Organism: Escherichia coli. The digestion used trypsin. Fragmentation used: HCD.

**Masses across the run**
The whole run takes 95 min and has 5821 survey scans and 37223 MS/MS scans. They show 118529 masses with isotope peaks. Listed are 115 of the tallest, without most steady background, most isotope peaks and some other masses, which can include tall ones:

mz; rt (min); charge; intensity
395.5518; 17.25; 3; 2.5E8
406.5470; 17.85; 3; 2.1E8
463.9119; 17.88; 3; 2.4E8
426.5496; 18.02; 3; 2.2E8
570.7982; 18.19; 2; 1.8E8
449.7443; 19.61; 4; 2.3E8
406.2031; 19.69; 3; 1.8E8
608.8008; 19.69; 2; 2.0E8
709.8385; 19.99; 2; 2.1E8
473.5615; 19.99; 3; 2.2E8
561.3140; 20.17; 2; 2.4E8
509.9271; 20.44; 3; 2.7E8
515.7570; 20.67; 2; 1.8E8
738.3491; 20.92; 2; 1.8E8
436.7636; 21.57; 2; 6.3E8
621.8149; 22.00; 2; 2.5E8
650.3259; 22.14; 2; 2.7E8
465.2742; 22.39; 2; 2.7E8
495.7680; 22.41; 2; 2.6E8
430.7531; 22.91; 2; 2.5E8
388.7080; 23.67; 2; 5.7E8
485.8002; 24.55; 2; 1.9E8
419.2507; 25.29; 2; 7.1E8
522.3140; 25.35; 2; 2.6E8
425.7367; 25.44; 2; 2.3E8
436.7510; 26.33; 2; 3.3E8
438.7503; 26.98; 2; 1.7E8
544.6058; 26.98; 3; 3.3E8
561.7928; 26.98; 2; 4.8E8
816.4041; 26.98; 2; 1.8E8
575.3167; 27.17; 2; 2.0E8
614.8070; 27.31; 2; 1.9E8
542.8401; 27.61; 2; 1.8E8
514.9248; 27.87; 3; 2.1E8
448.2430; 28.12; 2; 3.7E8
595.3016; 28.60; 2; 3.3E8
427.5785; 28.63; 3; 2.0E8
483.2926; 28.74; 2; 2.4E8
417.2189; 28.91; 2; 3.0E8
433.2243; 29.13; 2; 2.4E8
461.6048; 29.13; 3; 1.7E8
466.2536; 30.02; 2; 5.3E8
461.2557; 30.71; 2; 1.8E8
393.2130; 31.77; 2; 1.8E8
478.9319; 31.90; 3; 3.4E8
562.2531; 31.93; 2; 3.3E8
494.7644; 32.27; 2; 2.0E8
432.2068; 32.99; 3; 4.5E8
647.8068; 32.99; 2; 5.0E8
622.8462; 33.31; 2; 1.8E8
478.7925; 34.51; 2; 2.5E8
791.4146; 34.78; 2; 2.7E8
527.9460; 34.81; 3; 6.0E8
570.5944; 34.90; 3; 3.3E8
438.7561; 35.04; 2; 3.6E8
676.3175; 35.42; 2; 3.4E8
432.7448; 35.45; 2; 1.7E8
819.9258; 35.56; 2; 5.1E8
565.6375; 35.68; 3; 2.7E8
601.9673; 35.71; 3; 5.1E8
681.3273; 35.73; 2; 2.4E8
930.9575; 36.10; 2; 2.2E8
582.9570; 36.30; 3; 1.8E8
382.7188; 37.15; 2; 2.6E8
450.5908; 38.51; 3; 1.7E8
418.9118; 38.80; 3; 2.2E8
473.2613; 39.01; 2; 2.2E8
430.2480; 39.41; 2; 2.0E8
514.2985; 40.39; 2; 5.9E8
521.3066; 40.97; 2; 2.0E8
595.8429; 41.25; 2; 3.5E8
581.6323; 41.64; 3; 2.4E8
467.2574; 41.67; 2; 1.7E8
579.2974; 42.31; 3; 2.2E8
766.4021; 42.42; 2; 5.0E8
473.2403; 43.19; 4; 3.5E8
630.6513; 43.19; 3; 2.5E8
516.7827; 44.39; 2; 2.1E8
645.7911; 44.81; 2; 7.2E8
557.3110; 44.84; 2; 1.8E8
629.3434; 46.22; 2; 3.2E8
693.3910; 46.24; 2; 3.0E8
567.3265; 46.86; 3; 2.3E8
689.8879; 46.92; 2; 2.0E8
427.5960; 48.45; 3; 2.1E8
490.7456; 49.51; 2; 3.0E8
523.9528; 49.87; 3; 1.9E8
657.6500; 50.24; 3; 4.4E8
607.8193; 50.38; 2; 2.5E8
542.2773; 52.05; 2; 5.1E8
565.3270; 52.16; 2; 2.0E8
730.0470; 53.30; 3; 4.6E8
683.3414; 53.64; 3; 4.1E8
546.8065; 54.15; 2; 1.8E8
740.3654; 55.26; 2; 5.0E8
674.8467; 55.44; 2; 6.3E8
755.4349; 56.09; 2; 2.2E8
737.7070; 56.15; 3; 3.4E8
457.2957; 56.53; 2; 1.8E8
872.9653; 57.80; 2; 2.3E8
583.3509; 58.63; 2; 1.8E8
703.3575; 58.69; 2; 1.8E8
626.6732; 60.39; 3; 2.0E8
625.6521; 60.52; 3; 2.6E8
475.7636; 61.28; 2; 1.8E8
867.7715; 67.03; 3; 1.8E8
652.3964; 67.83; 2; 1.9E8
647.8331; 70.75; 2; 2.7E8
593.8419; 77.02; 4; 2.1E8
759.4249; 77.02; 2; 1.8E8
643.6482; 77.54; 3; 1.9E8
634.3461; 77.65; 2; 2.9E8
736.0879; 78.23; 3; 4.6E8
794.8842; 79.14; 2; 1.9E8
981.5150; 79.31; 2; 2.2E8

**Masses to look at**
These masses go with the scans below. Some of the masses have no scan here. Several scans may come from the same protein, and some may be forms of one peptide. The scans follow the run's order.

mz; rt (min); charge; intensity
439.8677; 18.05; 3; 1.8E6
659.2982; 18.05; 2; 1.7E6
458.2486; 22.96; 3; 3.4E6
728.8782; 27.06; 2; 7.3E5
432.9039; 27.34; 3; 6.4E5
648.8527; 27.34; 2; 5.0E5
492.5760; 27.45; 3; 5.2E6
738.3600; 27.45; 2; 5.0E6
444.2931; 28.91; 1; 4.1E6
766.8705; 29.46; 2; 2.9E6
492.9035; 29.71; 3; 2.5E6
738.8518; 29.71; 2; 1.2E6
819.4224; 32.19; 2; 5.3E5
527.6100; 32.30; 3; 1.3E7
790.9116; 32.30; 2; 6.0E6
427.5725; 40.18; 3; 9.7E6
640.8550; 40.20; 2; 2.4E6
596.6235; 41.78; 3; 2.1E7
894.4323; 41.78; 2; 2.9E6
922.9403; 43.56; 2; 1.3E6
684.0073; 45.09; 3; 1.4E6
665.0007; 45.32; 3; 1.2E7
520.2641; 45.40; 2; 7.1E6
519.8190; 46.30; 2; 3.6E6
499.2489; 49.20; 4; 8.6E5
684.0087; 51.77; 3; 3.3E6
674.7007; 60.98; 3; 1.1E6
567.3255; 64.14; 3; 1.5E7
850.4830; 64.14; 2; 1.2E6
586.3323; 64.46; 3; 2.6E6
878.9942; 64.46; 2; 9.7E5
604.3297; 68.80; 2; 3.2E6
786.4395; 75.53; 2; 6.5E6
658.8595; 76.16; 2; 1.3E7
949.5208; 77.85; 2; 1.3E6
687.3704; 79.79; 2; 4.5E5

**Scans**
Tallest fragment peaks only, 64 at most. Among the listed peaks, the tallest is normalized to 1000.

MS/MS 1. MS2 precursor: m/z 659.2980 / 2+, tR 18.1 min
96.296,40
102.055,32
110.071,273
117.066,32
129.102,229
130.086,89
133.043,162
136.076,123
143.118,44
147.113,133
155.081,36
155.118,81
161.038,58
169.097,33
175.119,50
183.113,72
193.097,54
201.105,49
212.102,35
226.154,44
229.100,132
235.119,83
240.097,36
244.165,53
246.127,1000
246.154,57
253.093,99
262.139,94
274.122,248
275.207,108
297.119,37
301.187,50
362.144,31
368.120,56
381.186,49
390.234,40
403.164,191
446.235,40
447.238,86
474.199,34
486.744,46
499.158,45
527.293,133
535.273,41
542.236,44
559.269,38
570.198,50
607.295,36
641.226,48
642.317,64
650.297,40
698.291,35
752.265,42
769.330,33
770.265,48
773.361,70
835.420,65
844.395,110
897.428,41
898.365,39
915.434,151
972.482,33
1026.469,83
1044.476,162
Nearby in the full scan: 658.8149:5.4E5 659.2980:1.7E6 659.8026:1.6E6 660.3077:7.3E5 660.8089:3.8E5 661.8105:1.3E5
Suggested sequence: C(+57.02)LEAAMDHDKK
Estimated probability: 0.99
Close rivals: -
Marked peaks:
m/z 246.13: a_2
m/z 110.07: immonium H
m/z 274.12: b_2
m/z 129.10: y_1-H2O
m/z 403.16: b_3
m/z 1044.48: y_9
m/z 133.04: a_1
m/z 915.43: y_8
m/z 147.11: y_1
m/z 527.29: y_4
m/z 844.40: y_7
m/z 275.21: y_2
m/z 253.09: int DH
m/z 130.09: y_1-NH3
m/z 1026.47: y_9-H2O
m/z 773.36: y_6
m/z 642.32: y_5
m/z 368.12: int DHD
m/z 381.19: int HDK
m/z 499.16: int MDHD
m/z 897.43: y_8-H2O
m/z 390.23: y_3
m/z 650.30: p-H2O(2+)
m/z 474.20: b_4
m/z 102.06: immonium E

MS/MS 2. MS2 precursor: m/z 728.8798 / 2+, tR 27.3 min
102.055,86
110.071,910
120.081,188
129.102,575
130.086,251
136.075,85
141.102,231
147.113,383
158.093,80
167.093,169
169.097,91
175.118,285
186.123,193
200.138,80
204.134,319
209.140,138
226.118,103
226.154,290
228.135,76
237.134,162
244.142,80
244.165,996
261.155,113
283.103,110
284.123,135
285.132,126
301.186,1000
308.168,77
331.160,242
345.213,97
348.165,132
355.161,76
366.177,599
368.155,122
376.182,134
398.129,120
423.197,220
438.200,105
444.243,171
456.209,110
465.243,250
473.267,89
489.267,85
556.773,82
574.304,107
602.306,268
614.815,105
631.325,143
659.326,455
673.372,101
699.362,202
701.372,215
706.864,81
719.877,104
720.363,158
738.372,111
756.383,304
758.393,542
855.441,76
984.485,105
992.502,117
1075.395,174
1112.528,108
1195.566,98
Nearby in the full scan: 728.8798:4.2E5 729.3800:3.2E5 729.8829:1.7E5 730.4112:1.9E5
Suggested sequence: DIHVH(+57.02)VPEGATPK
Estimated probability: 0.60
Close rivals: DIHVHVPE(+57.02)GATPK - 0.15
The peaks do not settle the modification site.
Marked peaks for the first candidate:
m/z 244.17: y_2
m/z 110.07: immonium H
m/z 366.18: b_3
m/z 129.10: y_1-H2O
m/z 758.39: b_6
m/z 659.33: b_5
m/z 147.11: y_1
m/z 226.15: y_2-H2O
m/z 602.31: y_6
m/z 130.09: y_1-NH3
m/z 465.24: b_4
m/z 699.36: y_7
m/z 237.13: int HV
m/z 720.36: p-NH3(2+)
m/z 631.33: a_5
m/z 209.14: int HV-CO
m/z 284.12: int PEG
m/z 348.17: b_3-H2O
m/z 992.50: y_9
m/z 456.21: int PEGAT
m/z 1112.53: b_10
m/z 984.49: b_8
m/z 614.82: y_11(2+)
m/z 719.88: p-H2O(2+)
m/z 1195.57: b_11-H2O
m/z 345.21: y_3
m/z 473.27: y_5
m/z 102.06: immonium E
m/z 556.77: b_10(2+)
m/z 855.44: b_7
m/z 355.16: int PEGA

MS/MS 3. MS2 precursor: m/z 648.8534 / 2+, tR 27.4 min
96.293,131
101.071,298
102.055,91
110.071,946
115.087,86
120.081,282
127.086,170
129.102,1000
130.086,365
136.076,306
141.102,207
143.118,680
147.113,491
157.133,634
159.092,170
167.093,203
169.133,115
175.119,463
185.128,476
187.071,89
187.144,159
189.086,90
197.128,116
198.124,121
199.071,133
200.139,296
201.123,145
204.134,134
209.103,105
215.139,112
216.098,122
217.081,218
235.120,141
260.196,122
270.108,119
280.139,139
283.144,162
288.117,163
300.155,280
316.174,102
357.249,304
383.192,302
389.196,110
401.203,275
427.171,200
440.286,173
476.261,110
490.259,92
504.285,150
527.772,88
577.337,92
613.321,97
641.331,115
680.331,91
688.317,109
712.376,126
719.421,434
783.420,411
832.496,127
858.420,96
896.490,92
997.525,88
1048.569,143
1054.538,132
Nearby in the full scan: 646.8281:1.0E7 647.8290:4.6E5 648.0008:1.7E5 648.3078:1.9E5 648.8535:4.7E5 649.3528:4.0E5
Suggested sequence: LADTIAAHM(+15.99)PLK
Estimated probability: 0.99
Close rivals: -
Marked peaks:
m/z 129.10: y_1-H2O
m/z 110.07: immonium H
m/z 157.13: a_2
m/z 147.11: y_1
m/z 185.13: b_2
m/z 719.42: y_7-CH4SO
m/z 783.42: y_7
m/z 130.09: y_1-NH3
m/z 357.25: y_3
m/z 383.19: b_4-H2O
m/z 300.16: b_3
m/z 401.20: b_4
m/z 440.29: y_4-CH4SO
m/z 288.12: int ADT
m/z 504.29: y_4
m/z 280.14: int AAH
m/z 712.38: y_6
m/z 260.20: y_2
m/z 270.11: int ADT-H2O

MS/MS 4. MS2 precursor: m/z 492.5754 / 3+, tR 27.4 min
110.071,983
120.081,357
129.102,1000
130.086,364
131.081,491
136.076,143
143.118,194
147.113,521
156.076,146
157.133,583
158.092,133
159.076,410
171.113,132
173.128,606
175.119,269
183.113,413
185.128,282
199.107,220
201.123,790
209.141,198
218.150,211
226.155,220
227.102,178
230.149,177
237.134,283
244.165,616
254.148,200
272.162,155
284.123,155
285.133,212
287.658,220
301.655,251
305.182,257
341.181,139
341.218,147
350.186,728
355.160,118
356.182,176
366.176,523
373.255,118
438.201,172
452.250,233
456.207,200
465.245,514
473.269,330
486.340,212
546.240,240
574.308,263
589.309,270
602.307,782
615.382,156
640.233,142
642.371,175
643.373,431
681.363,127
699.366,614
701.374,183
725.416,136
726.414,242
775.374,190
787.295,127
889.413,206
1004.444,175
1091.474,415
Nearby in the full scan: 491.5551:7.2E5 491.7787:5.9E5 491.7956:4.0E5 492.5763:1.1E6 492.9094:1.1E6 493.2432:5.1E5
Suggested sequence: ISALSDNGEHFSAK
Estimated probability: 0.99
Close rivals: -
Marked peaks:
m/z 129.10: y_1-H2O
m/z 110.07: immonium H
m/z 201.12: b_2
m/z 244.17: a_3
m/z 173.13: a_2
m/z 147.11: y_1
m/z 1091.47: y_10
m/z 183.11: b_2-H2O
m/z 130.09: y_1-NH3
m/z 120.08: immonium F
m/z 589.31: y_5
m/z 305.18: y_3
m/z 546.24: y_10(2+)
m/z 452.25: y_4
m/z 218.15: y_2
m/z 889.41: y_8
m/z 254.15: b_3-H2O
m/z 775.37: y_7
m/z 1004.44: y_9
m/z 272.16: b_3

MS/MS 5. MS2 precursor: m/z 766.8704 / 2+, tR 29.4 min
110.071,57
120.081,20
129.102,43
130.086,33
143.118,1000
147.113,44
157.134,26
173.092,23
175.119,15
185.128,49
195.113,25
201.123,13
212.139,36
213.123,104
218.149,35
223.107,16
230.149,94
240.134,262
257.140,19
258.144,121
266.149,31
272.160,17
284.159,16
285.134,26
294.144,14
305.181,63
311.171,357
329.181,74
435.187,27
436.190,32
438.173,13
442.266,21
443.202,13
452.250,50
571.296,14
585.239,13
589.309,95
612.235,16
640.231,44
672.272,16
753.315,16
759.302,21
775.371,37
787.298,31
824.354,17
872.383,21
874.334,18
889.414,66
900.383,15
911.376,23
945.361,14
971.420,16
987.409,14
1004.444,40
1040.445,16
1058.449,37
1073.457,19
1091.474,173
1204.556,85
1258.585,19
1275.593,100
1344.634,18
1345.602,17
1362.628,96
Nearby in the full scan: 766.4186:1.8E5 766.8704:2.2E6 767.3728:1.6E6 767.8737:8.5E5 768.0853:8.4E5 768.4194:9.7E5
Compared with scan 4, the neutral mass is about 57.02 Da heavier. The peaks in common include that scan's y_2, y_3, y_4, y_5, y_7, y_8, y_9 and y_10. Shifted by that mass: that scan's b_2 to 258.14, b_3 to 329.18.
Suggested sequence: (+57.02)-ISALSDNGEHFSAK
Estimated probability: 0.85
Close rivals: -
Marked peaks:
m/z 143.12: a_1
m/z 311.17: b_3-H2O
m/z 240.13: b_2-H2O
m/z 1091.47: y_10
m/z 258.14: b_2
m/z 1275.59: y_12
m/z 1362.63: y_13
m/z 589.31: y_5
m/z 230.15: a_2
m/z 1204.56: y_11
m/z 329.18: b_3
m/z 889.41: y_8
m/z 305.18: y_3
m/z 110.07: immonium H
m/z 452.25: y_4
m/z 185.13: int AL
m/z 147.11: y_1
m/z 129.10: y_1-H2O
m/z 1004.44: y_9
m/z 775.37: y_7
m/z 218.15: y_2
m/z 130.09: y_1-NH3
m/z 285.13: int HF
m/z 157.13: int AL-CO
m/z 442.27: b_4
m/z 872.38: y_8-NH3
m/z 120.08: immonium F
m/z 257.14: int HF-CO
m/z 1073.46: y_10-H2O
m/z 1345.60: y_13-NH3
m/z 272.16: int SAL
m/z 571.30: y_5-H2O
m/z 987.41: y_9-NH3
m/z 443.20: int HFSA
m/z 201.12: y_2-NH3
m/z 438.17: int NGEH

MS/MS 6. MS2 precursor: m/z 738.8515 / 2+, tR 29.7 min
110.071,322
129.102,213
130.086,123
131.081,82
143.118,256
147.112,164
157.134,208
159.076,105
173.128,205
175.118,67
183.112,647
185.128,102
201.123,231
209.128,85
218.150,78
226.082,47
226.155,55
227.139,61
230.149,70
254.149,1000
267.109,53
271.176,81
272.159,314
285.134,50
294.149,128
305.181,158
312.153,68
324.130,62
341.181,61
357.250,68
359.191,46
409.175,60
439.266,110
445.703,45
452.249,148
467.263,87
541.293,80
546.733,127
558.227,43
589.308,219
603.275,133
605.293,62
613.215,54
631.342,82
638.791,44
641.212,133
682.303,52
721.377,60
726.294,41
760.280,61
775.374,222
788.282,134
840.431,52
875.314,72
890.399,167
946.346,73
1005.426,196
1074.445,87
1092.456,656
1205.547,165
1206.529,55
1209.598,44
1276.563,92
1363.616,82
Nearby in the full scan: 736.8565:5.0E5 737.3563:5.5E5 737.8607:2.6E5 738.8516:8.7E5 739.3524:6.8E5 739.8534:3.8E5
Compared with scan 4, the neutral mass is about 0.98 Da heavier. Shared peaks include scan 4's b_2, b_3, y_1, y_2, y_3, y_4, y_5 and y_7. Moved by the same mass, divided by the ion's charge: that scan's y_8 to 890.40, y_9 to 1005.43, y_10 to 1092.46, y_10(2+) to 546.73.
Suggested sequence: ISALSDN(+0.98)GEHFSAK
Estimated probability: 0.99
Close rivals: -
Marked peaks:
m/z 254.15: b_3-H2O
m/z 1092.46: y_10
m/z 183.11: b_2-H2O
m/z 110.07: immonium H
m/z 272.16: b_3
m/z 201.12: b_2
m/z 775.37: y_7
m/z 589.31: y_5
m/z 129.10: y_1-H2O
m/z 157.13: int AL-CO
m/z 173.13: a_2
m/z 1005.43: y_9
m/z 890.40: y_8
m/z 1205.55: y_11
m/z 147.11: y_1
m/z 305.18: y_3
m/z 452.25: y_4
m/z 603.28: y_11(2+)
m/z 546.73: y_10(2+)
m/z 130.09: y_1-NH3
m/z 159.08: int SA
m/z 185.13: int AL
m/z 1074.45: y_10-H2O
m/z 1363.62: y_13
m/z 131.08: int SA-CO
m/z 218.15: y_2
m/z 324.13: int GEH
m/z 267.11: int EH
m/z 682.30: y_13(2+)
m/z 285.13: int HF
m/z 359.19: int SALS
m/z 445.70: y_8(2+)
m/z 638.79: y_12(2+)

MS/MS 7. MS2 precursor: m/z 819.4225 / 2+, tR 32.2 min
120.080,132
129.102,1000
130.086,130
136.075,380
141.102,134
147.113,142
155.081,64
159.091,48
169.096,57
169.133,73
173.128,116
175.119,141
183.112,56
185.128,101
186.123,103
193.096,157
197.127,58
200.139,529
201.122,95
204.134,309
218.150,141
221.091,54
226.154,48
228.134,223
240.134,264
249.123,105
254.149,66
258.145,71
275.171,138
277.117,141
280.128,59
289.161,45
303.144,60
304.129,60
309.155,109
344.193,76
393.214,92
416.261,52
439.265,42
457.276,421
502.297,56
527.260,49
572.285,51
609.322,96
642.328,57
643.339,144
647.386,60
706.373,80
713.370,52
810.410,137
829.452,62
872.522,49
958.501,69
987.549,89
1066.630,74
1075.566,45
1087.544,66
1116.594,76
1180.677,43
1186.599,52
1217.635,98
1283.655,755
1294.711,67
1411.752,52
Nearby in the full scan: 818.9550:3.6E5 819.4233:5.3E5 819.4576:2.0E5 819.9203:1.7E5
Suggested sequence: LSGYTEDEK(+57.02)LNIAK
Estimated probability: 0.30
Close rivals: LSGYTEDE(+57.02)KLNIAK - 0.15
The peaks do not settle the modification site.
Marked peaks for the first candidate:
m/z 129.10: y_1-H2O
m/z 200.14: y_2-H2O
m/z 136.08: immonium Y
m/z 240.13: b_3-H2O
m/z 147.11: y_1
m/z 218.15: y_2
m/z 810.41: p-H2O(2+)
m/z 130.09: y_1-NH3
m/z 173.13: a_2
m/z 1217.64: y_10
m/z 609.32: y_10(2+)
m/z 201.12: b_2
m/z 987.55: y_8
m/z 1116.59: y_9
m/z 258.15: b_3
m/z 183.11: b_2-H2O
m/z 872.52: y_7

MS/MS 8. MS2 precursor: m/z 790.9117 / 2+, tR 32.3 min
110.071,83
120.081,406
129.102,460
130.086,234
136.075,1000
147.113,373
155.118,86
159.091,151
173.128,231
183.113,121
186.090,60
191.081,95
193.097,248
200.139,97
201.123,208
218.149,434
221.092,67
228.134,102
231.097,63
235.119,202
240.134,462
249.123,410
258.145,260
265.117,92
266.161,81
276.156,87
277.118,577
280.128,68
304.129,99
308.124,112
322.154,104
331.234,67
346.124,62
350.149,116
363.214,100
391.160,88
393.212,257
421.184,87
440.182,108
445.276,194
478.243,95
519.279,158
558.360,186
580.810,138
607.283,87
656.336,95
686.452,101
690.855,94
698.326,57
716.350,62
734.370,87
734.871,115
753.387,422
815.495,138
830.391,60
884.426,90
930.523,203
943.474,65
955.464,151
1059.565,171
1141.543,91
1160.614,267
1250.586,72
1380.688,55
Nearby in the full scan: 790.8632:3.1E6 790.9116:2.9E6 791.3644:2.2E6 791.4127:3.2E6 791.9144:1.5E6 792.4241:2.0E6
Suggested sequence: LSGYTEDEKLNIAK
Estimated probability: 0.99
Close rivals: -
Marked peaks:
m/z 136.08: immonium Y
m/z 240.13: b_3-H2O
m/z 129.10: y_1-H2O
m/z 218.15: y_2
m/z 147.11: y_1
m/z 1160.61: y_10
m/z 258.15: b_3
m/z 193.10: int GY-CO
m/z 130.09: y_1-NH3
m/z 173.13: a_2
m/z 201.12: b_2
m/z 930.52: y_8
m/z 445.28: y_4
m/z 558.36: y_5
m/z 1059.57: y_9
m/z 580.81: y_10(2+)
m/z 815.50: y_7
m/z 183.11: b_2-H2O
m/z 734.87: y_13(2+)+i
m/z 308.12: int SGY
m/z 228.13: int LN
m/z 686.45: y_6
m/z 200.14: y_2-H2O
m/z 690.86: y_12(2+)
m/z 265.12: int YT
m/z 734.37: y_13(2+)
m/z 1250.59: b_11
m/z 331.23: y_3
m/z 221.09: int GY
m/z 231.10: int TE
m/z 346.12: int TED
m/z 1380.69: y_12
Likely also present: FEYWAMPHKDEK, charge 2, m/z 790.86; its peaks: y_2 276.16, b_2 277.12, b_3 440.18, y_4 519.28, y_5 656.34, y_6 753.39, y_7 884.43, y_8 955.46, y_9 1141.54

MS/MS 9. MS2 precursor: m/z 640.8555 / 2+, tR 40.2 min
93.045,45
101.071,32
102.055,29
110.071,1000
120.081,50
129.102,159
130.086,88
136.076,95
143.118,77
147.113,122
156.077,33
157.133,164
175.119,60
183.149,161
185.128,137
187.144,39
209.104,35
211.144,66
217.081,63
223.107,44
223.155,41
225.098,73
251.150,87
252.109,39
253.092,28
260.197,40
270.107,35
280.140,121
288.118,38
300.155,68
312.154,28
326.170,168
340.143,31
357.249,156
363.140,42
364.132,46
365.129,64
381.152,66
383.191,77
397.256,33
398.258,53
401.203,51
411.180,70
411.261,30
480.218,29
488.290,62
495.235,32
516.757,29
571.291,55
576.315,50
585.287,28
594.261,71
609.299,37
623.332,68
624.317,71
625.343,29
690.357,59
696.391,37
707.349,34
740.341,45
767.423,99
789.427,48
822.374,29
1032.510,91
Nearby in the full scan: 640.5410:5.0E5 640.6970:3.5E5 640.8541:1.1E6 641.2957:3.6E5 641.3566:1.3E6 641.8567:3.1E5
Compared with scan 3, the neutral mass is about 16.00 Da lighter. The peaks in common include that scan's b_2, b_3, b_4, y_1, y_2 and y_3. Shifted by that mass: that scan's y_4 to 488.29, y_6 to 696.39, y_7 to 767.42.
Suggested sequence: LADTIAAHMPLK
Estimated probability: 0.99
Close rivals: -
Marked peaks:
m/z 110.07: immonium H
m/z 157.13: a_2
m/z 183.15: int PL-CO
m/z 129.10: y_1-H2O
m/z 357.25: y_3
m/z 185.13: b_2
m/z 147.11: y_1
m/z 280.14: int AAH
m/z 767.42: y_7
m/z 130.09: y_1-NH3
m/z 383.19: b_4-H2O
m/z 411.18: int AAHM
m/z 300.16: b_3
m/z 211.14: int PL
m/z 217.08: int DT
m/z 488.29: y_4
m/z 401.20: b_4
m/z 260.20: y_2
m/z 288.12: int ADT
m/z 696.39: y_6
m/z 270.11: int ADT-H2O
m/z 209.10: int AH
m/z 340.14: int AHM
m/z 625.34: y_5

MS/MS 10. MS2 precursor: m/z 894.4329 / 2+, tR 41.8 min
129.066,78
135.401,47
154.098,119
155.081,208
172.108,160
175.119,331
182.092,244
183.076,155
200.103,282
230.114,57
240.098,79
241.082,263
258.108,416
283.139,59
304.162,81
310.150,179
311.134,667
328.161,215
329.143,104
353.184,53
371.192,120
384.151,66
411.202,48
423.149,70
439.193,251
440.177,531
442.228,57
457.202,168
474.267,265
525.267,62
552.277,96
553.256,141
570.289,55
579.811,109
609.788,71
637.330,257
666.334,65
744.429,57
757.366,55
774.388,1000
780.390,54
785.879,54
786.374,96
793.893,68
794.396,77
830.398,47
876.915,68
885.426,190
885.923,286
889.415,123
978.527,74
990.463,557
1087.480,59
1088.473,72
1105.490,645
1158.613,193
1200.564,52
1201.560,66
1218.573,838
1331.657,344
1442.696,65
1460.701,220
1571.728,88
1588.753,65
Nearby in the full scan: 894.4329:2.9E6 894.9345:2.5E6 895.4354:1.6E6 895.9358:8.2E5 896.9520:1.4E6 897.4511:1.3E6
Suggested sequence: QAQEILDTDHYGLER
Estimated probability: 0.99
Close rivals: -
Marked peaks:
m/z 774.39: y_6
m/z 1218.57: y_10
m/z 311.13: b_3-NH3
m/z 1105.49: y_9
m/z 990.46: y_8
m/z 440.18: b_4-NH3
m/z 258.11: int QE
m/z 1331.66: y_11
m/z 175.12: y_1
m/z 885.92: p-NH3(2+)
m/z 200.10: b_2
m/z 474.27: y_4
m/z 637.33: y_5
m/z 439.19: b_4-H2O
m/z 182.09: b_2-H2O
m/z 1460.70: y_12
m/z 328.16: b_3
m/z 885.43: p-H2O(2+)
m/z 310.15: b_3-H2O
m/z 457.20: b_4
m/z 172.11: a_2
m/z 183.08: b_2-NH3
m/z 889.42: y_7
m/z 371.19: int QEI
m/z 329.14: int AQE
m/z 786.37: y_13-NH3(2+)
m/z 552.28: b_5-H2O
m/z 1571.73: y_13-NH3
m/z 304.16: y_2
m/z 240.10: int QE-H2O
m/z 1088.47: y_9-NH3
m/z 609.79: y_10(2+)
m/z 1201.56: y_10-H2O+i
m/z 666.33: y_11(2+)
m/z 1588.75: y_13
m/z 1442.70: y_12-H2O
m/z 1087.48: y_9-H2O
m/z 230.11: int QE-CO
m/z 442.23: int AQEI
m/z 757.37: y_6-NH3
m/z 570.29: b_5
m/z 780.39: b_7-H2O
m/z 785.88: y_13-H2O(2+)
m/z 353.18: int QEI-H2O
m/z 1200.56: y_10-H2O
m/z 830.40: y_14(2+)

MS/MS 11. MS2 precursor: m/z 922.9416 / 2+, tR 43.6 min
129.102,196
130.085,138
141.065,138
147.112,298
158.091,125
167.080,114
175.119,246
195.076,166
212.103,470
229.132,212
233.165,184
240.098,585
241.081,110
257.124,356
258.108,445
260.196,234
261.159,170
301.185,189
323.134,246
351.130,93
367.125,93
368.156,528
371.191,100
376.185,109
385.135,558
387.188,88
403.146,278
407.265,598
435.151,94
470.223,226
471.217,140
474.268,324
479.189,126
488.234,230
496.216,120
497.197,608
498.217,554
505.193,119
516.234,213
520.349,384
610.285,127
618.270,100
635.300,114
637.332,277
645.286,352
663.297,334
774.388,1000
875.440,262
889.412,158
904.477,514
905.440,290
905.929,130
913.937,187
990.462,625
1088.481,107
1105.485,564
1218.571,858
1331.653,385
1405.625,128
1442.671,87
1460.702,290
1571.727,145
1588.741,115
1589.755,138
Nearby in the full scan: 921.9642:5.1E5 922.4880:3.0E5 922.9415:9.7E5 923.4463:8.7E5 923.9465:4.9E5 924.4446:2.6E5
Suggested sequence: no confident match

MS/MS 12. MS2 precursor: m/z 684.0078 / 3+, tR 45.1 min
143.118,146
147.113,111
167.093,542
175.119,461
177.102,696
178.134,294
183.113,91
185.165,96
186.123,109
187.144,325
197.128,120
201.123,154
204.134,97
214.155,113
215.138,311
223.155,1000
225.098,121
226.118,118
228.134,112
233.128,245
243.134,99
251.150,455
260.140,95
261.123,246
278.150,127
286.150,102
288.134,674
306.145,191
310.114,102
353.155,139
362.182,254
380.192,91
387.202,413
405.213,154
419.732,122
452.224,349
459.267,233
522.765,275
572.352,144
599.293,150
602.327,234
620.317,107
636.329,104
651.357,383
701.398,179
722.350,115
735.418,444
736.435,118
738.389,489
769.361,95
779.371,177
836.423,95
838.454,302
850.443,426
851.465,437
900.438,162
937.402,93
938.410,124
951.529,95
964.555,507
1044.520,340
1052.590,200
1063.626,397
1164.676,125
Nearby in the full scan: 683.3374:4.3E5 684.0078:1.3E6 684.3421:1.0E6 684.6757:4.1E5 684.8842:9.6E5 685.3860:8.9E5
Suggested sequence: HIEINGDNLH(+57.02)DYLGVQR
Estimated probability: 0.90
Close rivals: -
Marked peaks:
m/z 223.16: a_2
m/z 175.12: y_1
m/z 251.15: b_2
m/z 735.42: y_6
m/z 850.44: y_7
m/z 1044.52: y_8
m/z 522.77: y_8(2+)
m/z 362.18: b_3-H2O
m/z 459.27: y_4
m/z 779.37: b_7
m/z 900.44: y_15(2+)
m/z 572.35: y_5
m/z 722.35: y_12(2+)
m/z 636.33: y_10(2+)
m/z 286.15: y_2-NH3
m/z 380.19: b_3

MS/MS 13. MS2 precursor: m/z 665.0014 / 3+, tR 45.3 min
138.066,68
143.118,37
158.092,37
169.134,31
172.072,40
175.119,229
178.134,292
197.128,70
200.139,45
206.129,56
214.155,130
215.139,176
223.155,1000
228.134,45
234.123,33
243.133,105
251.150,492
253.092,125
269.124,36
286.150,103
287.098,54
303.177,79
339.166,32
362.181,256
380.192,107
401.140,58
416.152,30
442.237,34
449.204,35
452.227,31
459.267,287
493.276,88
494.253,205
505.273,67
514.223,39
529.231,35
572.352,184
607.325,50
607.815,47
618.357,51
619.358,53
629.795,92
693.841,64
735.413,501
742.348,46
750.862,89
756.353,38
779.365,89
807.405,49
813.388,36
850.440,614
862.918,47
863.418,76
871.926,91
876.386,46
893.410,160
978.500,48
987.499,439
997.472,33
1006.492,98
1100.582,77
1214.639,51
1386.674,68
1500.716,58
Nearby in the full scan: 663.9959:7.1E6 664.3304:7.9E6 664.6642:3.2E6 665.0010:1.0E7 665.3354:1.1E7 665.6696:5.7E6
Relative to scan 12, this peptide measures about 57.02 Da lighter. Recurring here: that scan's b_2, b_3, b_7, y_1, y_4, y_5, y_6 and y_7. Shifted by that mass, divided by the ion's charge: scan 12's y_8 to 987.50, y_8(2+) to 494.25, y_10(2+) to 607.82, y_12(2+) to 693.84, y_15(2+) to 871.93.
Suggested sequence: HIEINGDNLHDYLGVQR
Estimated probability: 0.99
Close rivals: -
Marked peaks:
m/z 223.16: a_2
m/z 850.44: y_7
m/z 735.41: y_6
m/z 251.15: b_2
m/z 987.50: y_8
m/z 459.27: y_4
m/z 362.18: b_3-H2O
m/z 175.12: y_1
m/z 494.25: y_8(2+)
m/z 572.35: y_5
m/z 215.14: int IE-CO
m/z 893.41: b_8
m/z 253.09: int HD
m/z 380.19: b_3
m/z 243.13: int IE
m/z 286.15: y_2-NH3
m/z 1006.49: b_9
m/z 629.80: b_11(2+)
m/z 871.93: y_15(2+)
m/z 779.37: b_7
m/z 750.86: y_13(2+)
m/z 493.28: b_4
m/z 303.18: y_2
m/z 1100.58: y_9
m/z 863.42: y_15-NH3(2+)
m/z 1386.67: y_12
m/z 693.84: y_12(2+)
m/z 1500.72: y_13
m/z 401.14: int NGDN
m/z 287.10: int NGD
m/z 607.33: b_5
m/z 807.41: y_14(2+)
m/z 978.50: a_9
m/z 607.82: y_10(2+)
m/z 862.92: y_15-H2O(2+)
m/z 876.39: b_8-NH3
m/z 742.35: y_13-NH3(2+)
m/z 200.14: int IN-CO
m/z 228.13: int IN
m/z 172.07: int NG
m/z 158.09: y_1-NH3
m/z 449.20: int DYLG
m/z 442.24: y_4-NH3
m/z 416.15: int HDY

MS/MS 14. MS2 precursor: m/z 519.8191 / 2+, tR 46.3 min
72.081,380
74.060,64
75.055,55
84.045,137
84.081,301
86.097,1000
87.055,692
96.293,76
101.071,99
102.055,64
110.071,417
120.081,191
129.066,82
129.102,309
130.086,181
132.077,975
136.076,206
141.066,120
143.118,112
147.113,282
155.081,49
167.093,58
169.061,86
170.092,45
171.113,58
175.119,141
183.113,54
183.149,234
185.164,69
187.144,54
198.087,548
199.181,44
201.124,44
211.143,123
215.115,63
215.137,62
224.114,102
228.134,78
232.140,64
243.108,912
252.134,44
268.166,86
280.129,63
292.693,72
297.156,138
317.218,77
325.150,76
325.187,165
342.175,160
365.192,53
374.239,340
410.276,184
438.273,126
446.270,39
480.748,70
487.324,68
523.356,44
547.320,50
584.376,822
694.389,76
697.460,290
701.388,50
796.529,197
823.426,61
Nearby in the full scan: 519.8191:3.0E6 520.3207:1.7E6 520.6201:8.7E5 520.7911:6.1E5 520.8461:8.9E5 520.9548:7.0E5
Suggested sequence: (+57.02)-GQVLPIGGLK
Estimated probability: 0.70
Close rivals: -
Marked peaks:
m/z 86.10: immonium L/I
m/z 243.11: b_2
m/z 584.38: y_6
m/z 87.06: a_1
m/z 72.08: immonium V
m/z 374.24: y_4
m/z 129.10: y_1-H2O
m/z 84.08: immonium K-NH3
m/z 697.46: y_7
m/z 147.11: y_1
m/z 183.15: int LP-CO
m/z 796.53: y_8
m/z 130.09: y_1-NH3
m/z 325.19: int PIGG
m/z 342.18: b_3
m/z 84.05: immonium Q-NH3
m/z 438.27: int QVLP
m/z 211.14: int LP
m/z 143.12: int IG-CO
m/z 101.07: immonium Q
m/z 268.17: int PIG
m/z 228.13: int QV
m/z 317.22: y_3
m/z 325.15: b_3-NH3
m/z 292.69: y_6(2+)
m/z 487.32: y_5
m/z 215.12: a_2
m/z 171.11: int IG

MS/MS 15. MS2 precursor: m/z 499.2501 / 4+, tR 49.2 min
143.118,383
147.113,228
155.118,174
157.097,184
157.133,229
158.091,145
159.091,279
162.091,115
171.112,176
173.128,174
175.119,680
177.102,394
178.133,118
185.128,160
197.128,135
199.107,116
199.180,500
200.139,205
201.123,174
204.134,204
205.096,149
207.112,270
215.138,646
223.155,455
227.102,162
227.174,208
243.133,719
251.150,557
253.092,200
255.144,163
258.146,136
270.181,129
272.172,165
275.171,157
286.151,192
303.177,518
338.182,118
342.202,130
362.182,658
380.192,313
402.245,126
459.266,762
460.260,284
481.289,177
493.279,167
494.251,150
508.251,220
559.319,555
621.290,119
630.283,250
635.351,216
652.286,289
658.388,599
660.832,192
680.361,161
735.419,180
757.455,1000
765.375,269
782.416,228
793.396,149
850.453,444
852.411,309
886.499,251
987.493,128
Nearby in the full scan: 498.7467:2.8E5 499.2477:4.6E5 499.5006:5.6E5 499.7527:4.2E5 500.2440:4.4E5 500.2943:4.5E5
Compared with scan 13, the neutral mass is about 0.99 Da heavier. Recurring here: that scan's b_3, b_4, y_1, y_2, y_4, y_6, y_8 and y_8(2+). Shifted by that mass, divided by the ion's charge: scan 13's b_11(2+) to 630.28.
Suggested sequence: HIEIN(+0.98)GDNLHDYLGVQR
Estimated probability: 0.75
Close rivals: HIEINGDN(+0.98)LHDYLGVQR - 0.15
The peaks do not settle the modification site.
Marked peaks for the first candidate:
m/z 459.27: y_4
m/z 175.12: y_1
m/z 362.18: b_3-H2O
m/z 251.15: b_2
m/z 303.18: y_2
m/z 223.16: a_2
m/z 380.19: b_3
m/z 630.28: b_11(2+)
m/z 286.15: y_2-NH3
m/z 735.42: y_6
m/z 493.28: b_4
m/z 494.25: y_8(2+)
m/z 158.09: y_1-NH3
m/z 270.18: int LGV
m/z 987.49: y_8
m/z 402.25: y_3

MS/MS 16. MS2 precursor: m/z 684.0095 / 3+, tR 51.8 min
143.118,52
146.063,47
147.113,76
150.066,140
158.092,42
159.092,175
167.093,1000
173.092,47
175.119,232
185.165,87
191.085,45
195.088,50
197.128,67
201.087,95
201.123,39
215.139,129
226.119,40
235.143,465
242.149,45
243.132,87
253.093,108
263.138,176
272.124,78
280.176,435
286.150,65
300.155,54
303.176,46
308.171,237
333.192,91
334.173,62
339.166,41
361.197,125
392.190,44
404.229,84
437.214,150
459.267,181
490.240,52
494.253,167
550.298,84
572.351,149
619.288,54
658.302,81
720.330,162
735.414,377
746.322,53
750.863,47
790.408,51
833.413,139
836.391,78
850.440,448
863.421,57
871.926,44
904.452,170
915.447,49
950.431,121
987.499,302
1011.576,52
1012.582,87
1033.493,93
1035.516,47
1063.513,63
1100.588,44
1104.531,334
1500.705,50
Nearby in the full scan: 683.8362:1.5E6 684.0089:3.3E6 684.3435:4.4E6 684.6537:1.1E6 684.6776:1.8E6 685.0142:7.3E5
Same precursor as scan 12, but 7 min later. A modification may sit on another residue here, which would move the fragments between the two sites. Recurring here: that scan's y_1, y_4, y_5, y_6 and y_7.
Suggested sequence: (+57.02)-HIEINGDNLHDYLGVQR
Estimated probability: 0.60
Close rivals: H(+57.02)IEINGDNLHDYLGVQR - 0.30
The peaks do not settle the modification site.
Marked peaks for the first candidate:
m/z 167.09: a_1
m/z 850.44: y_7
m/z 280.18: a_2
m/z 735.41: y_6
m/z 987.50: y_8
m/z 308.17: b_2
m/z 175.12: y_1
m/z 459.27: y_4
m/z 494.25: y_8(2+)
m/z 437.21: b_3
m/z 572.35: y_5
m/z 833.41: y_7-NH3
m/z 215.14: int IE-CO
m/z 950.43: b_8
m/z 253.09: int HD
m/z 243.13: int IE
m/z 550.30: b_4
m/z 658.30: b_11(2+)
m/z 836.39: b_7
m/z 286.15: y_2-NH3
m/z 1063.51: b_9
m/z 334.17: int YLG
m/z 1500.71: y_13
m/z 195.09: b_1
m/z 750.86: y_13(2+)
m/z 1035.52: a_9
m/z 303.18: y_2
m/z 1100.59: y_9
m/z 871.93: y_15(2+)
m/z 158.09: y_1-NH3

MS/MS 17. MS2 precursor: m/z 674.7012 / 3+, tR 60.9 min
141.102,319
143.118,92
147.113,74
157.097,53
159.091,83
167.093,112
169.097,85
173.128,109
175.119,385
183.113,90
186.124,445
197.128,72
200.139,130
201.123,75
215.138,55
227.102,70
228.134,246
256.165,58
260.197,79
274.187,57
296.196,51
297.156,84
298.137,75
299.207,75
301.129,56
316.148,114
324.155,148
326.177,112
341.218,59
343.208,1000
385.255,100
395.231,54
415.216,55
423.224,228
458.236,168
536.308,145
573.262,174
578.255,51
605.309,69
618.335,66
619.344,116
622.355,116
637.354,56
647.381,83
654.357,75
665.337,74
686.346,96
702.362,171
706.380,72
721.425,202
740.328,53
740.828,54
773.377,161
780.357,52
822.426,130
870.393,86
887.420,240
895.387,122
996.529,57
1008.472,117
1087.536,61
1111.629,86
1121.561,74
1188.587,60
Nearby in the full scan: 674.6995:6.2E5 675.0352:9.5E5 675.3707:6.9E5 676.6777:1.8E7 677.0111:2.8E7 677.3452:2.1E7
Suggested sequence: (+57.02)-KIPPEVLTSLNSIDDPAR
Estimated probability: 0.85
Close rivals: K(+57.02)IPPEVLTSLNSIDDPAR - 0.05
The peaks do not settle the modification site.
Marked peaks for the first candidate:
m/z 343.21: y_3
m/z 186.12: b_1
m/z 175.12: y_1
m/z 141.10: b_2-H2O(2+)
m/z 228.13: int LN
m/z 887.42: y_8
m/z 423.22: int PPEV
m/z 721.43: b_6
m/z 573.26: y_5
m/z 458.24: y_4
m/z 773.38: y_7
m/z 324.16: int PPE
m/z 536.31: int PPEVL
m/z 200.14: int LN-CO
m/z 622.36: b_5
m/z 316.15: int SID
m/z 173.13: int SL-CO
m/z 686.35: y_6
m/z 183.11: int SL-H2O
m/z 870.39: y_8-NH3
m/z 169.10: int PA
m/z 298.14: int SID-H2O
m/z 299.21: b_2
m/z 201.12: int SL
m/z 197.13: int LT-H2O
m/z 227.10: int PE
m/z 1087.54: y_10
m/z 1188.59: y_11
m/z 637.35: int PPEVLT
m/z 215.14: int LT

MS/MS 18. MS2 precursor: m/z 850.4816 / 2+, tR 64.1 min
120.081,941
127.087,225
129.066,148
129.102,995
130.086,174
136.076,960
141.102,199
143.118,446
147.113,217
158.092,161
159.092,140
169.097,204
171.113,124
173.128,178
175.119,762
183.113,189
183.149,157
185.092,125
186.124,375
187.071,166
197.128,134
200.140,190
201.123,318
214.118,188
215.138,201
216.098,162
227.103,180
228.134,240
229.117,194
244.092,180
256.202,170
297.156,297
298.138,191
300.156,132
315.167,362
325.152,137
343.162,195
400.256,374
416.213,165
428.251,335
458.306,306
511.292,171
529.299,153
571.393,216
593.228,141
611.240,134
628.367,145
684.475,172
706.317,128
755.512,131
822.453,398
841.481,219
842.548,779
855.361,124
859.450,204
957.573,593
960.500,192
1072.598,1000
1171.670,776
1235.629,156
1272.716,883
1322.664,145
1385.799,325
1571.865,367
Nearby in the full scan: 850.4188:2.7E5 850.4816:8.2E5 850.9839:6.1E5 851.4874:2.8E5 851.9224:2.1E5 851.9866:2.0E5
Suggested sequence: KGELTVDDSAIIGIIR
Estimated probability: 0.99
Close rivals: -
Marked peaks:
m/z 1072.60: y_10
m/z 1272.72: y_12
m/z 842.55: y_8
m/z 1171.67: y_11
m/z 175.12: y_1
m/z 957.57: y_9
m/z 143.12: int IG-CO
m/z 186.12: b_2
m/z 400.26: a_4
m/z 1571.87: y_15
m/z 315.17: b_3
m/z 428.25: b_4
m/z 1385.80: y_13
m/z 201.12: int TV
m/z 458.31: y_4
m/z 297.16: b_3-H2O
m/z 841.48: p-H2O(2+)
m/z 571.39: y_5
m/z 169.10: b_2-NH3
m/z 215.14: int LT
m/z 298.14: b_3-NH3
m/z 183.11: int TV-H2O
m/z 173.13: int TV-CO
m/z 684.48: y_6
m/z 511.29: b_5-H2O
m/z 187.07: int GE
m/z 158.09: y_1-NH3
m/z 529.30: b_5
m/z 628.37: b_6
m/z 197.13: int LT-H2O
m/z 300.16: int GEL
m/z 755.51: y_7
m/z 171.11: int IG

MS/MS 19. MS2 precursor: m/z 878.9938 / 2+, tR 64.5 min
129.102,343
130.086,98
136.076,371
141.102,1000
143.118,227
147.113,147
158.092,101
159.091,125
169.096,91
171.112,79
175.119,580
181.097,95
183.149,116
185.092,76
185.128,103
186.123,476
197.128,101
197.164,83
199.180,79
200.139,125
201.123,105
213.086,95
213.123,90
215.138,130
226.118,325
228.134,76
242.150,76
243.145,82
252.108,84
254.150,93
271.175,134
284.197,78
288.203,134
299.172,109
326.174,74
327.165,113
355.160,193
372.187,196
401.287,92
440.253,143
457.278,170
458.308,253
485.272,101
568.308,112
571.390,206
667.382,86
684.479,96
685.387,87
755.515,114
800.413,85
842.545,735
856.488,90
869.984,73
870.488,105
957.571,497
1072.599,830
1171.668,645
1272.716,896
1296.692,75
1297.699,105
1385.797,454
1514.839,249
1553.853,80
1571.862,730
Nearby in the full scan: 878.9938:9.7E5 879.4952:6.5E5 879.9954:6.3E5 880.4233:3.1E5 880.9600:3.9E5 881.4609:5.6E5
Against scan 18, the neutral mass is about 57.02 Da heavier. Recurring here: that scan's y_7, y_8, y_9, y_10, y_11, y_12, y_13 and y_15. Shifted by that mass: scan 18's b_2 to 243.15, b_3 to 372.19, b_4 to 485.27, b_6 to 685.39.
Suggested sequence: (+57.02)-KGELTVDDSAIIGIIR
Estimated probability: 0.90
Close rivals: -
Marked peaks:
m/z 1272.72: y_12
m/z 1072.60: y_10
m/z 842.55: y_8
m/z 1571.86: y_15
m/z 1171.67: y_11
m/z 175.12: y_1
m/z 957.57: y_9
m/z 186.12: b_1
m/z 1385.80: y_13
m/z 226.12: b_2-NH3
m/z 458.31: y_4
m/z 1514.84: y_14
m/z 143.12: int IG-CO
m/z 571.39: y_5
m/z 372.19: b_3
m/z 355.16: b_3-NH3
m/z 457.28: a_4
m/z 271.18: y_2-NH3
m/z 288.20: y_2
m/z 215.14: int LT
m/z 755.52: y_7
m/z 568.31: b_5-H2O
m/z 201.12: int TV
m/z 870.49: p-NH3(2+)
m/z 185.13: int AI
m/z 197.13: int LT-H2O
m/z 158.09: y_1-NH3
m/z 485.27: b_4
m/z 684.48: y_6
m/z 401.29: y_3
m/z 685.39: b_6
m/z 667.38: b_6-H2O
m/z 800.41: b_7
m/z 243.15: b_2
m/z 1553.85: y_15-H2O
m/z 171.11: int IG
m/z 284.20: int IIG
m/z 869.98: p-H2O(2+)

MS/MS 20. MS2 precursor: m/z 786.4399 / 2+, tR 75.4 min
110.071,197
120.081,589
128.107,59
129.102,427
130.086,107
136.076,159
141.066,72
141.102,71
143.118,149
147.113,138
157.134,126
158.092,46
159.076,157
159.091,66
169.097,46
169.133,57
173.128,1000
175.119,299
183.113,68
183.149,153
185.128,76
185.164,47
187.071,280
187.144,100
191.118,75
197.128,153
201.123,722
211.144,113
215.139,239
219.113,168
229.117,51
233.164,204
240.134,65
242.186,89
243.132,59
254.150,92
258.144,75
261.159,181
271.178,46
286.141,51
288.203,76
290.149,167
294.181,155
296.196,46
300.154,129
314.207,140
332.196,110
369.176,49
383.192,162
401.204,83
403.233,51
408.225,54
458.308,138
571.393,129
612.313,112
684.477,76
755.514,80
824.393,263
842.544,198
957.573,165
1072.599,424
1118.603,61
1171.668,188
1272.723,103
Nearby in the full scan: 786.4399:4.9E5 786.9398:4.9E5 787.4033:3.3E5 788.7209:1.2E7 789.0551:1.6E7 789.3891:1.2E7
Against scan 18, the neutral mass is about 128.08 Da lighter. The peaks in common include that scan's y_5, y_6, y_7, y_8, y_9, y_10, y_11 and y_12. Moved by the same mass: scan 18's b_5 to 401.20 (b_4 here).
Suggested sequence: GELTVDDSAIIGIIR
Estimated probability: 0.99
Close rivals: -
Marked peaks:
m/z 1072.60: y_10
m/z 175.12: y_1
m/z 187.07: b_2
m/z 842.54: y_8
m/z 1171.67: y_11
m/z 957.57: y_9
m/z 383.19: b_4-H2O
m/z 159.08: a_2
m/z 314.21: int LTV
m/z 458.31: y_4
m/z 571.39: y_5
m/z 300.15: b_3
m/z 1272.72: y_12
m/z 401.20: b_4
m/z 755.51: y_7
m/z 684.48: y_6
m/z 288.20: y_2
m/z 296.20: int LTV-H2O
m/z 271.18: y_2-NH3
m/z 158.09: y_1-NH3

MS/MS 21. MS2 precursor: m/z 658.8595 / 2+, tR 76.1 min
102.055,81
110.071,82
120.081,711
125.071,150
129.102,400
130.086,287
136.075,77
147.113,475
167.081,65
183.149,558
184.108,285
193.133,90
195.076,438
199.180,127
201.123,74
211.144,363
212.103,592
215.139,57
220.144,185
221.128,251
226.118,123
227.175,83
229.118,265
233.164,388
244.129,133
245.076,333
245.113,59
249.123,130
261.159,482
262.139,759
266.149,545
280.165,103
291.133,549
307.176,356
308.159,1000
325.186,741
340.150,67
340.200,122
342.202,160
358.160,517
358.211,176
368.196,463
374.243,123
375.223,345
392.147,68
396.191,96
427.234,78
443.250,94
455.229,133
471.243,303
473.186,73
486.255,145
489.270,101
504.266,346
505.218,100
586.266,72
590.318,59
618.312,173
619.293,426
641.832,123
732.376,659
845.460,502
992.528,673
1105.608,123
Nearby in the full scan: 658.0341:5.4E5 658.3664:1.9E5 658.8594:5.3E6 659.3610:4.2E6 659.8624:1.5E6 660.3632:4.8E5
Suggested sequence: NPLFLLDEIDK
Estimated probability: 0.99
Close rivals: -
Marked peaks:
m/z 308.16: b_3-NH3
m/z 262.14: y_2
m/z 325.19: b_3
m/z 120.08: immonium F
m/z 992.53: y_8
m/z 732.38: y_6
m/z 212.10: b_2
m/z 183.15: int PL-CO
m/z 358.16: int LDE
m/z 845.46: y_7
m/z 261.16: int LF
m/z 147.11: y_1
m/z 195.08: b_2-NH3
m/z 619.29: y_5
m/z 129.10: y_1-H2O
m/z 233.16: int LF-CO
m/z 211.14: int PL
m/z 307.18: b_3-H2O
m/z 504.27: y_4
m/z 375.22: y_3
m/z 245.08: int DE
m/z 471.24: int LLDE
m/z 130.09: y_1-NH3
m/z 184.11: a_2
m/z 229.12: int LD
m/z 358.21: int PLF
m/z 342.20: int LLD
m/z 486.26: y_4-H2O
m/z 244.13: y_2-H2O
m/z 455.23: b_4-NH3
m/z 199.18: int LL-CO
m/z 374.24: int LFL
m/z 1105.61: y_9
m/z 489.27: int FLLD
m/z 227.18: int LL
m/z 102.06: immonium E
m/z 201.12: int LD-CO
m/z 473.19: int DEID
m/z 340.15: int LDE-H2O
m/z 245.11: y_2-NH3

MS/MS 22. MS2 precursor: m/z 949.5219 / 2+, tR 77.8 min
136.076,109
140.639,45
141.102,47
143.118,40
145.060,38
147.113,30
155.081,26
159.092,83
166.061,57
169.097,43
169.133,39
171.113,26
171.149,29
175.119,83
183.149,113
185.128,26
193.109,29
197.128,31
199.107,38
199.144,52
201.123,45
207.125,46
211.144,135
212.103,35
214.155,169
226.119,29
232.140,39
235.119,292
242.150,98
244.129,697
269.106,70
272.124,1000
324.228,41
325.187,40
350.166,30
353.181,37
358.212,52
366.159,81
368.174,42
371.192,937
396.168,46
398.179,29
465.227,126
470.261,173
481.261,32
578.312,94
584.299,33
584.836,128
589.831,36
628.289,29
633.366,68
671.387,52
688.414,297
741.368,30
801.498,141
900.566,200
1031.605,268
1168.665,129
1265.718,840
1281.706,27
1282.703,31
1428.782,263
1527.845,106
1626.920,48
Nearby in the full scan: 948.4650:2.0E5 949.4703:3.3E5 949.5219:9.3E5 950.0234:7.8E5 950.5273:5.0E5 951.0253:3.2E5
Suggested sequence: (+57.02)-DVVVYPHMVIPLFVGR
Estimated probability: 0.65
Close rivals: D(+57.02)VVVYPHMVIPLFVGR - 0.05
The peaks do not settle the modification site.
Marked peaks for the first candidate:
m/z 272.12: b_2
m/z 371.19: b_3
m/z 1265.72: y_11
m/z 244.13: a_2
m/z 688.41: y_6
m/z 235.12: int PH
m/z 1031.61: y_9
m/z 1428.78: y_12
m/z 900.57: y_8
m/z 470.26: b_4
m/z 801.50: y_7
m/z 211.14: int IP
m/z 1168.67: y_10
m/z 584.84: y_10(2+)
m/z 465.23: int PHMV
m/z 183.15: int IP-CO
m/z 136.08: immonium Y
m/z 1527.85: y_13
m/z 578.31: int PHMVI
m/z 175.12: y_1
m/z 366.16: int PHM
m/z 269.11: int HM
m/z 633.37: y_11(2+)
m/z 358.21: int PLF
m/z 671.39: y_6-NH3
m/z 199.14: int VV
m/z 1626.92: y_14
m/z 207.13: int PH-CO
m/z 368.17: int HMV
m/z 324.23: int IPL
m/z 232.14: y_2
m/z 145.06: a_1
m/z 353.18: b_3-H2O
m/z 481.26: int HMVI
m/z 398.18: int YPH
m/z 171.15: int VV-CO

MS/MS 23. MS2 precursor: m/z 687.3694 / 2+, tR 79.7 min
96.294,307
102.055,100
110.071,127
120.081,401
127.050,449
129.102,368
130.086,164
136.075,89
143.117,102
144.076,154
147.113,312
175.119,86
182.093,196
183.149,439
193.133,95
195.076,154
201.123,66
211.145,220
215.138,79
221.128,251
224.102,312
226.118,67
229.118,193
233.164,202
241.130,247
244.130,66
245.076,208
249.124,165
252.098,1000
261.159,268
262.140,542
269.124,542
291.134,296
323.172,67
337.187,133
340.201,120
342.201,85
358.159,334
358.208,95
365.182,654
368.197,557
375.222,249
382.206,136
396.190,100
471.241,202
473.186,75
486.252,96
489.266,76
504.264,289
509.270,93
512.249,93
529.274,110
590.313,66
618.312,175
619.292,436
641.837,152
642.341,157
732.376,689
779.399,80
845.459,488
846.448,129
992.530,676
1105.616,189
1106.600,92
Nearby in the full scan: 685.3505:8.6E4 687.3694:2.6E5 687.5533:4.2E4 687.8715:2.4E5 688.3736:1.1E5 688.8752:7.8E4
Suggested sequence: unidentified

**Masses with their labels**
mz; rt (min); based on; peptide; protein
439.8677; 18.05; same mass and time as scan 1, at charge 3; C(+57.02)LEAAMDHDKK; lon
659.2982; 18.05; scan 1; C(+57.02)LEAAMDHDKK; lon
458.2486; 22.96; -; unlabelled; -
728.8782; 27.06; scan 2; DIHVH(+57.02)VPEGATPK (uncertain); lon, if the peptide is right
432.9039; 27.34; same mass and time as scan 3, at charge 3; LADTIAAHM(+15.99)PLK; lon
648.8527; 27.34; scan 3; LADTIAAHM(+15.99)PLK; lon
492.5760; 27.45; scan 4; ISALSDNGEHFSAK; lon
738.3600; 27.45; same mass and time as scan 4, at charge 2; ISALSDNGEHFSAK; lon
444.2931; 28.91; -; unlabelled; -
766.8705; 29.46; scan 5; (+57.02)-ISALSDNGEHFSAK; lon
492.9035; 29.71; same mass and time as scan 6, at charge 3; ISALSDN(+0.98)GEHFSAK; lon
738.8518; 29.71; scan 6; ISALSDN(+0.98)GEHFSAK; lon
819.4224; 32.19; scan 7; LSGYTEDEK(+57.02)LNIAK (only a guess); lon, if the peptide is right
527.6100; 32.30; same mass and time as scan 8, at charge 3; LSGYTEDEKLNIAK; lon
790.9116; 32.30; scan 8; LSGYTEDEKLNIAK; lon
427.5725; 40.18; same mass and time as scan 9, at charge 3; LADTIAAHMPLK; lon
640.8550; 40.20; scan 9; LADTIAAHMPLK; lon
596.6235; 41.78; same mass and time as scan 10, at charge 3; QAQEILDTDHYGLER; lon
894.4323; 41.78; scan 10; QAQEILDTDHYGLER; lon
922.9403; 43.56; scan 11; unlabelled; -
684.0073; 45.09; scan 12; HIEINGDNLH(+57.02)DYLGVQR; lon
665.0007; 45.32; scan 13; HIEINGDNLHDYLGVQR; lon
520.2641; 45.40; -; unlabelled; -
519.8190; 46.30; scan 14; (+57.02)-GQVLPIGGLK (uncertain); lon, if the peptide is right
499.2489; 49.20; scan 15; HIEIN(+0.98)GDNLHDYLGVQR (site uncertain); lon
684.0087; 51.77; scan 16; (+57.02)-HIEINGDNLHDYLGVQR (site uncertain); lon
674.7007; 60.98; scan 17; (+57.02)-KIPPEVLTSLNSIDDPAR (site uncertain); lon
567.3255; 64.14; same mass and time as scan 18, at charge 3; KGELTVDDSAIIGIIR; lon
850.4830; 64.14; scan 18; KGELTVDDSAIIGIIR; lon
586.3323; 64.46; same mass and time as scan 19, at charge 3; (+57.02)-KGELTVDDSAIIGIIR; lon
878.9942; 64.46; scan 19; (+57.02)-KGELTVDDSAIIGIIR; lon
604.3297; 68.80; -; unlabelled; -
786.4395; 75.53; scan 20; GELTVDDSAIIGIIR; lon
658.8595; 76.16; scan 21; NPLFLLDEIDK; lon
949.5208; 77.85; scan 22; (+57.02)-DVVVYPHMVIPLFVGR (uncertain); lon, if the peptide is right
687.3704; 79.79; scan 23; unlabelled; -

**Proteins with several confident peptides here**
- Scans 1, 3, 4, 5, 6, 8, 9, 10, 12, 13, 15, 16, 17, 18, 19, 20 and 21: 10 peptides of Lon protease (lon, P0A9M0). These scans cover residues 39-49, 100-113, 147-176, 315-329, 417-427, 490-503, 518-533 and 567-583 of its 784 residues. Scans 2, 7, 14 and 22 may belong here too.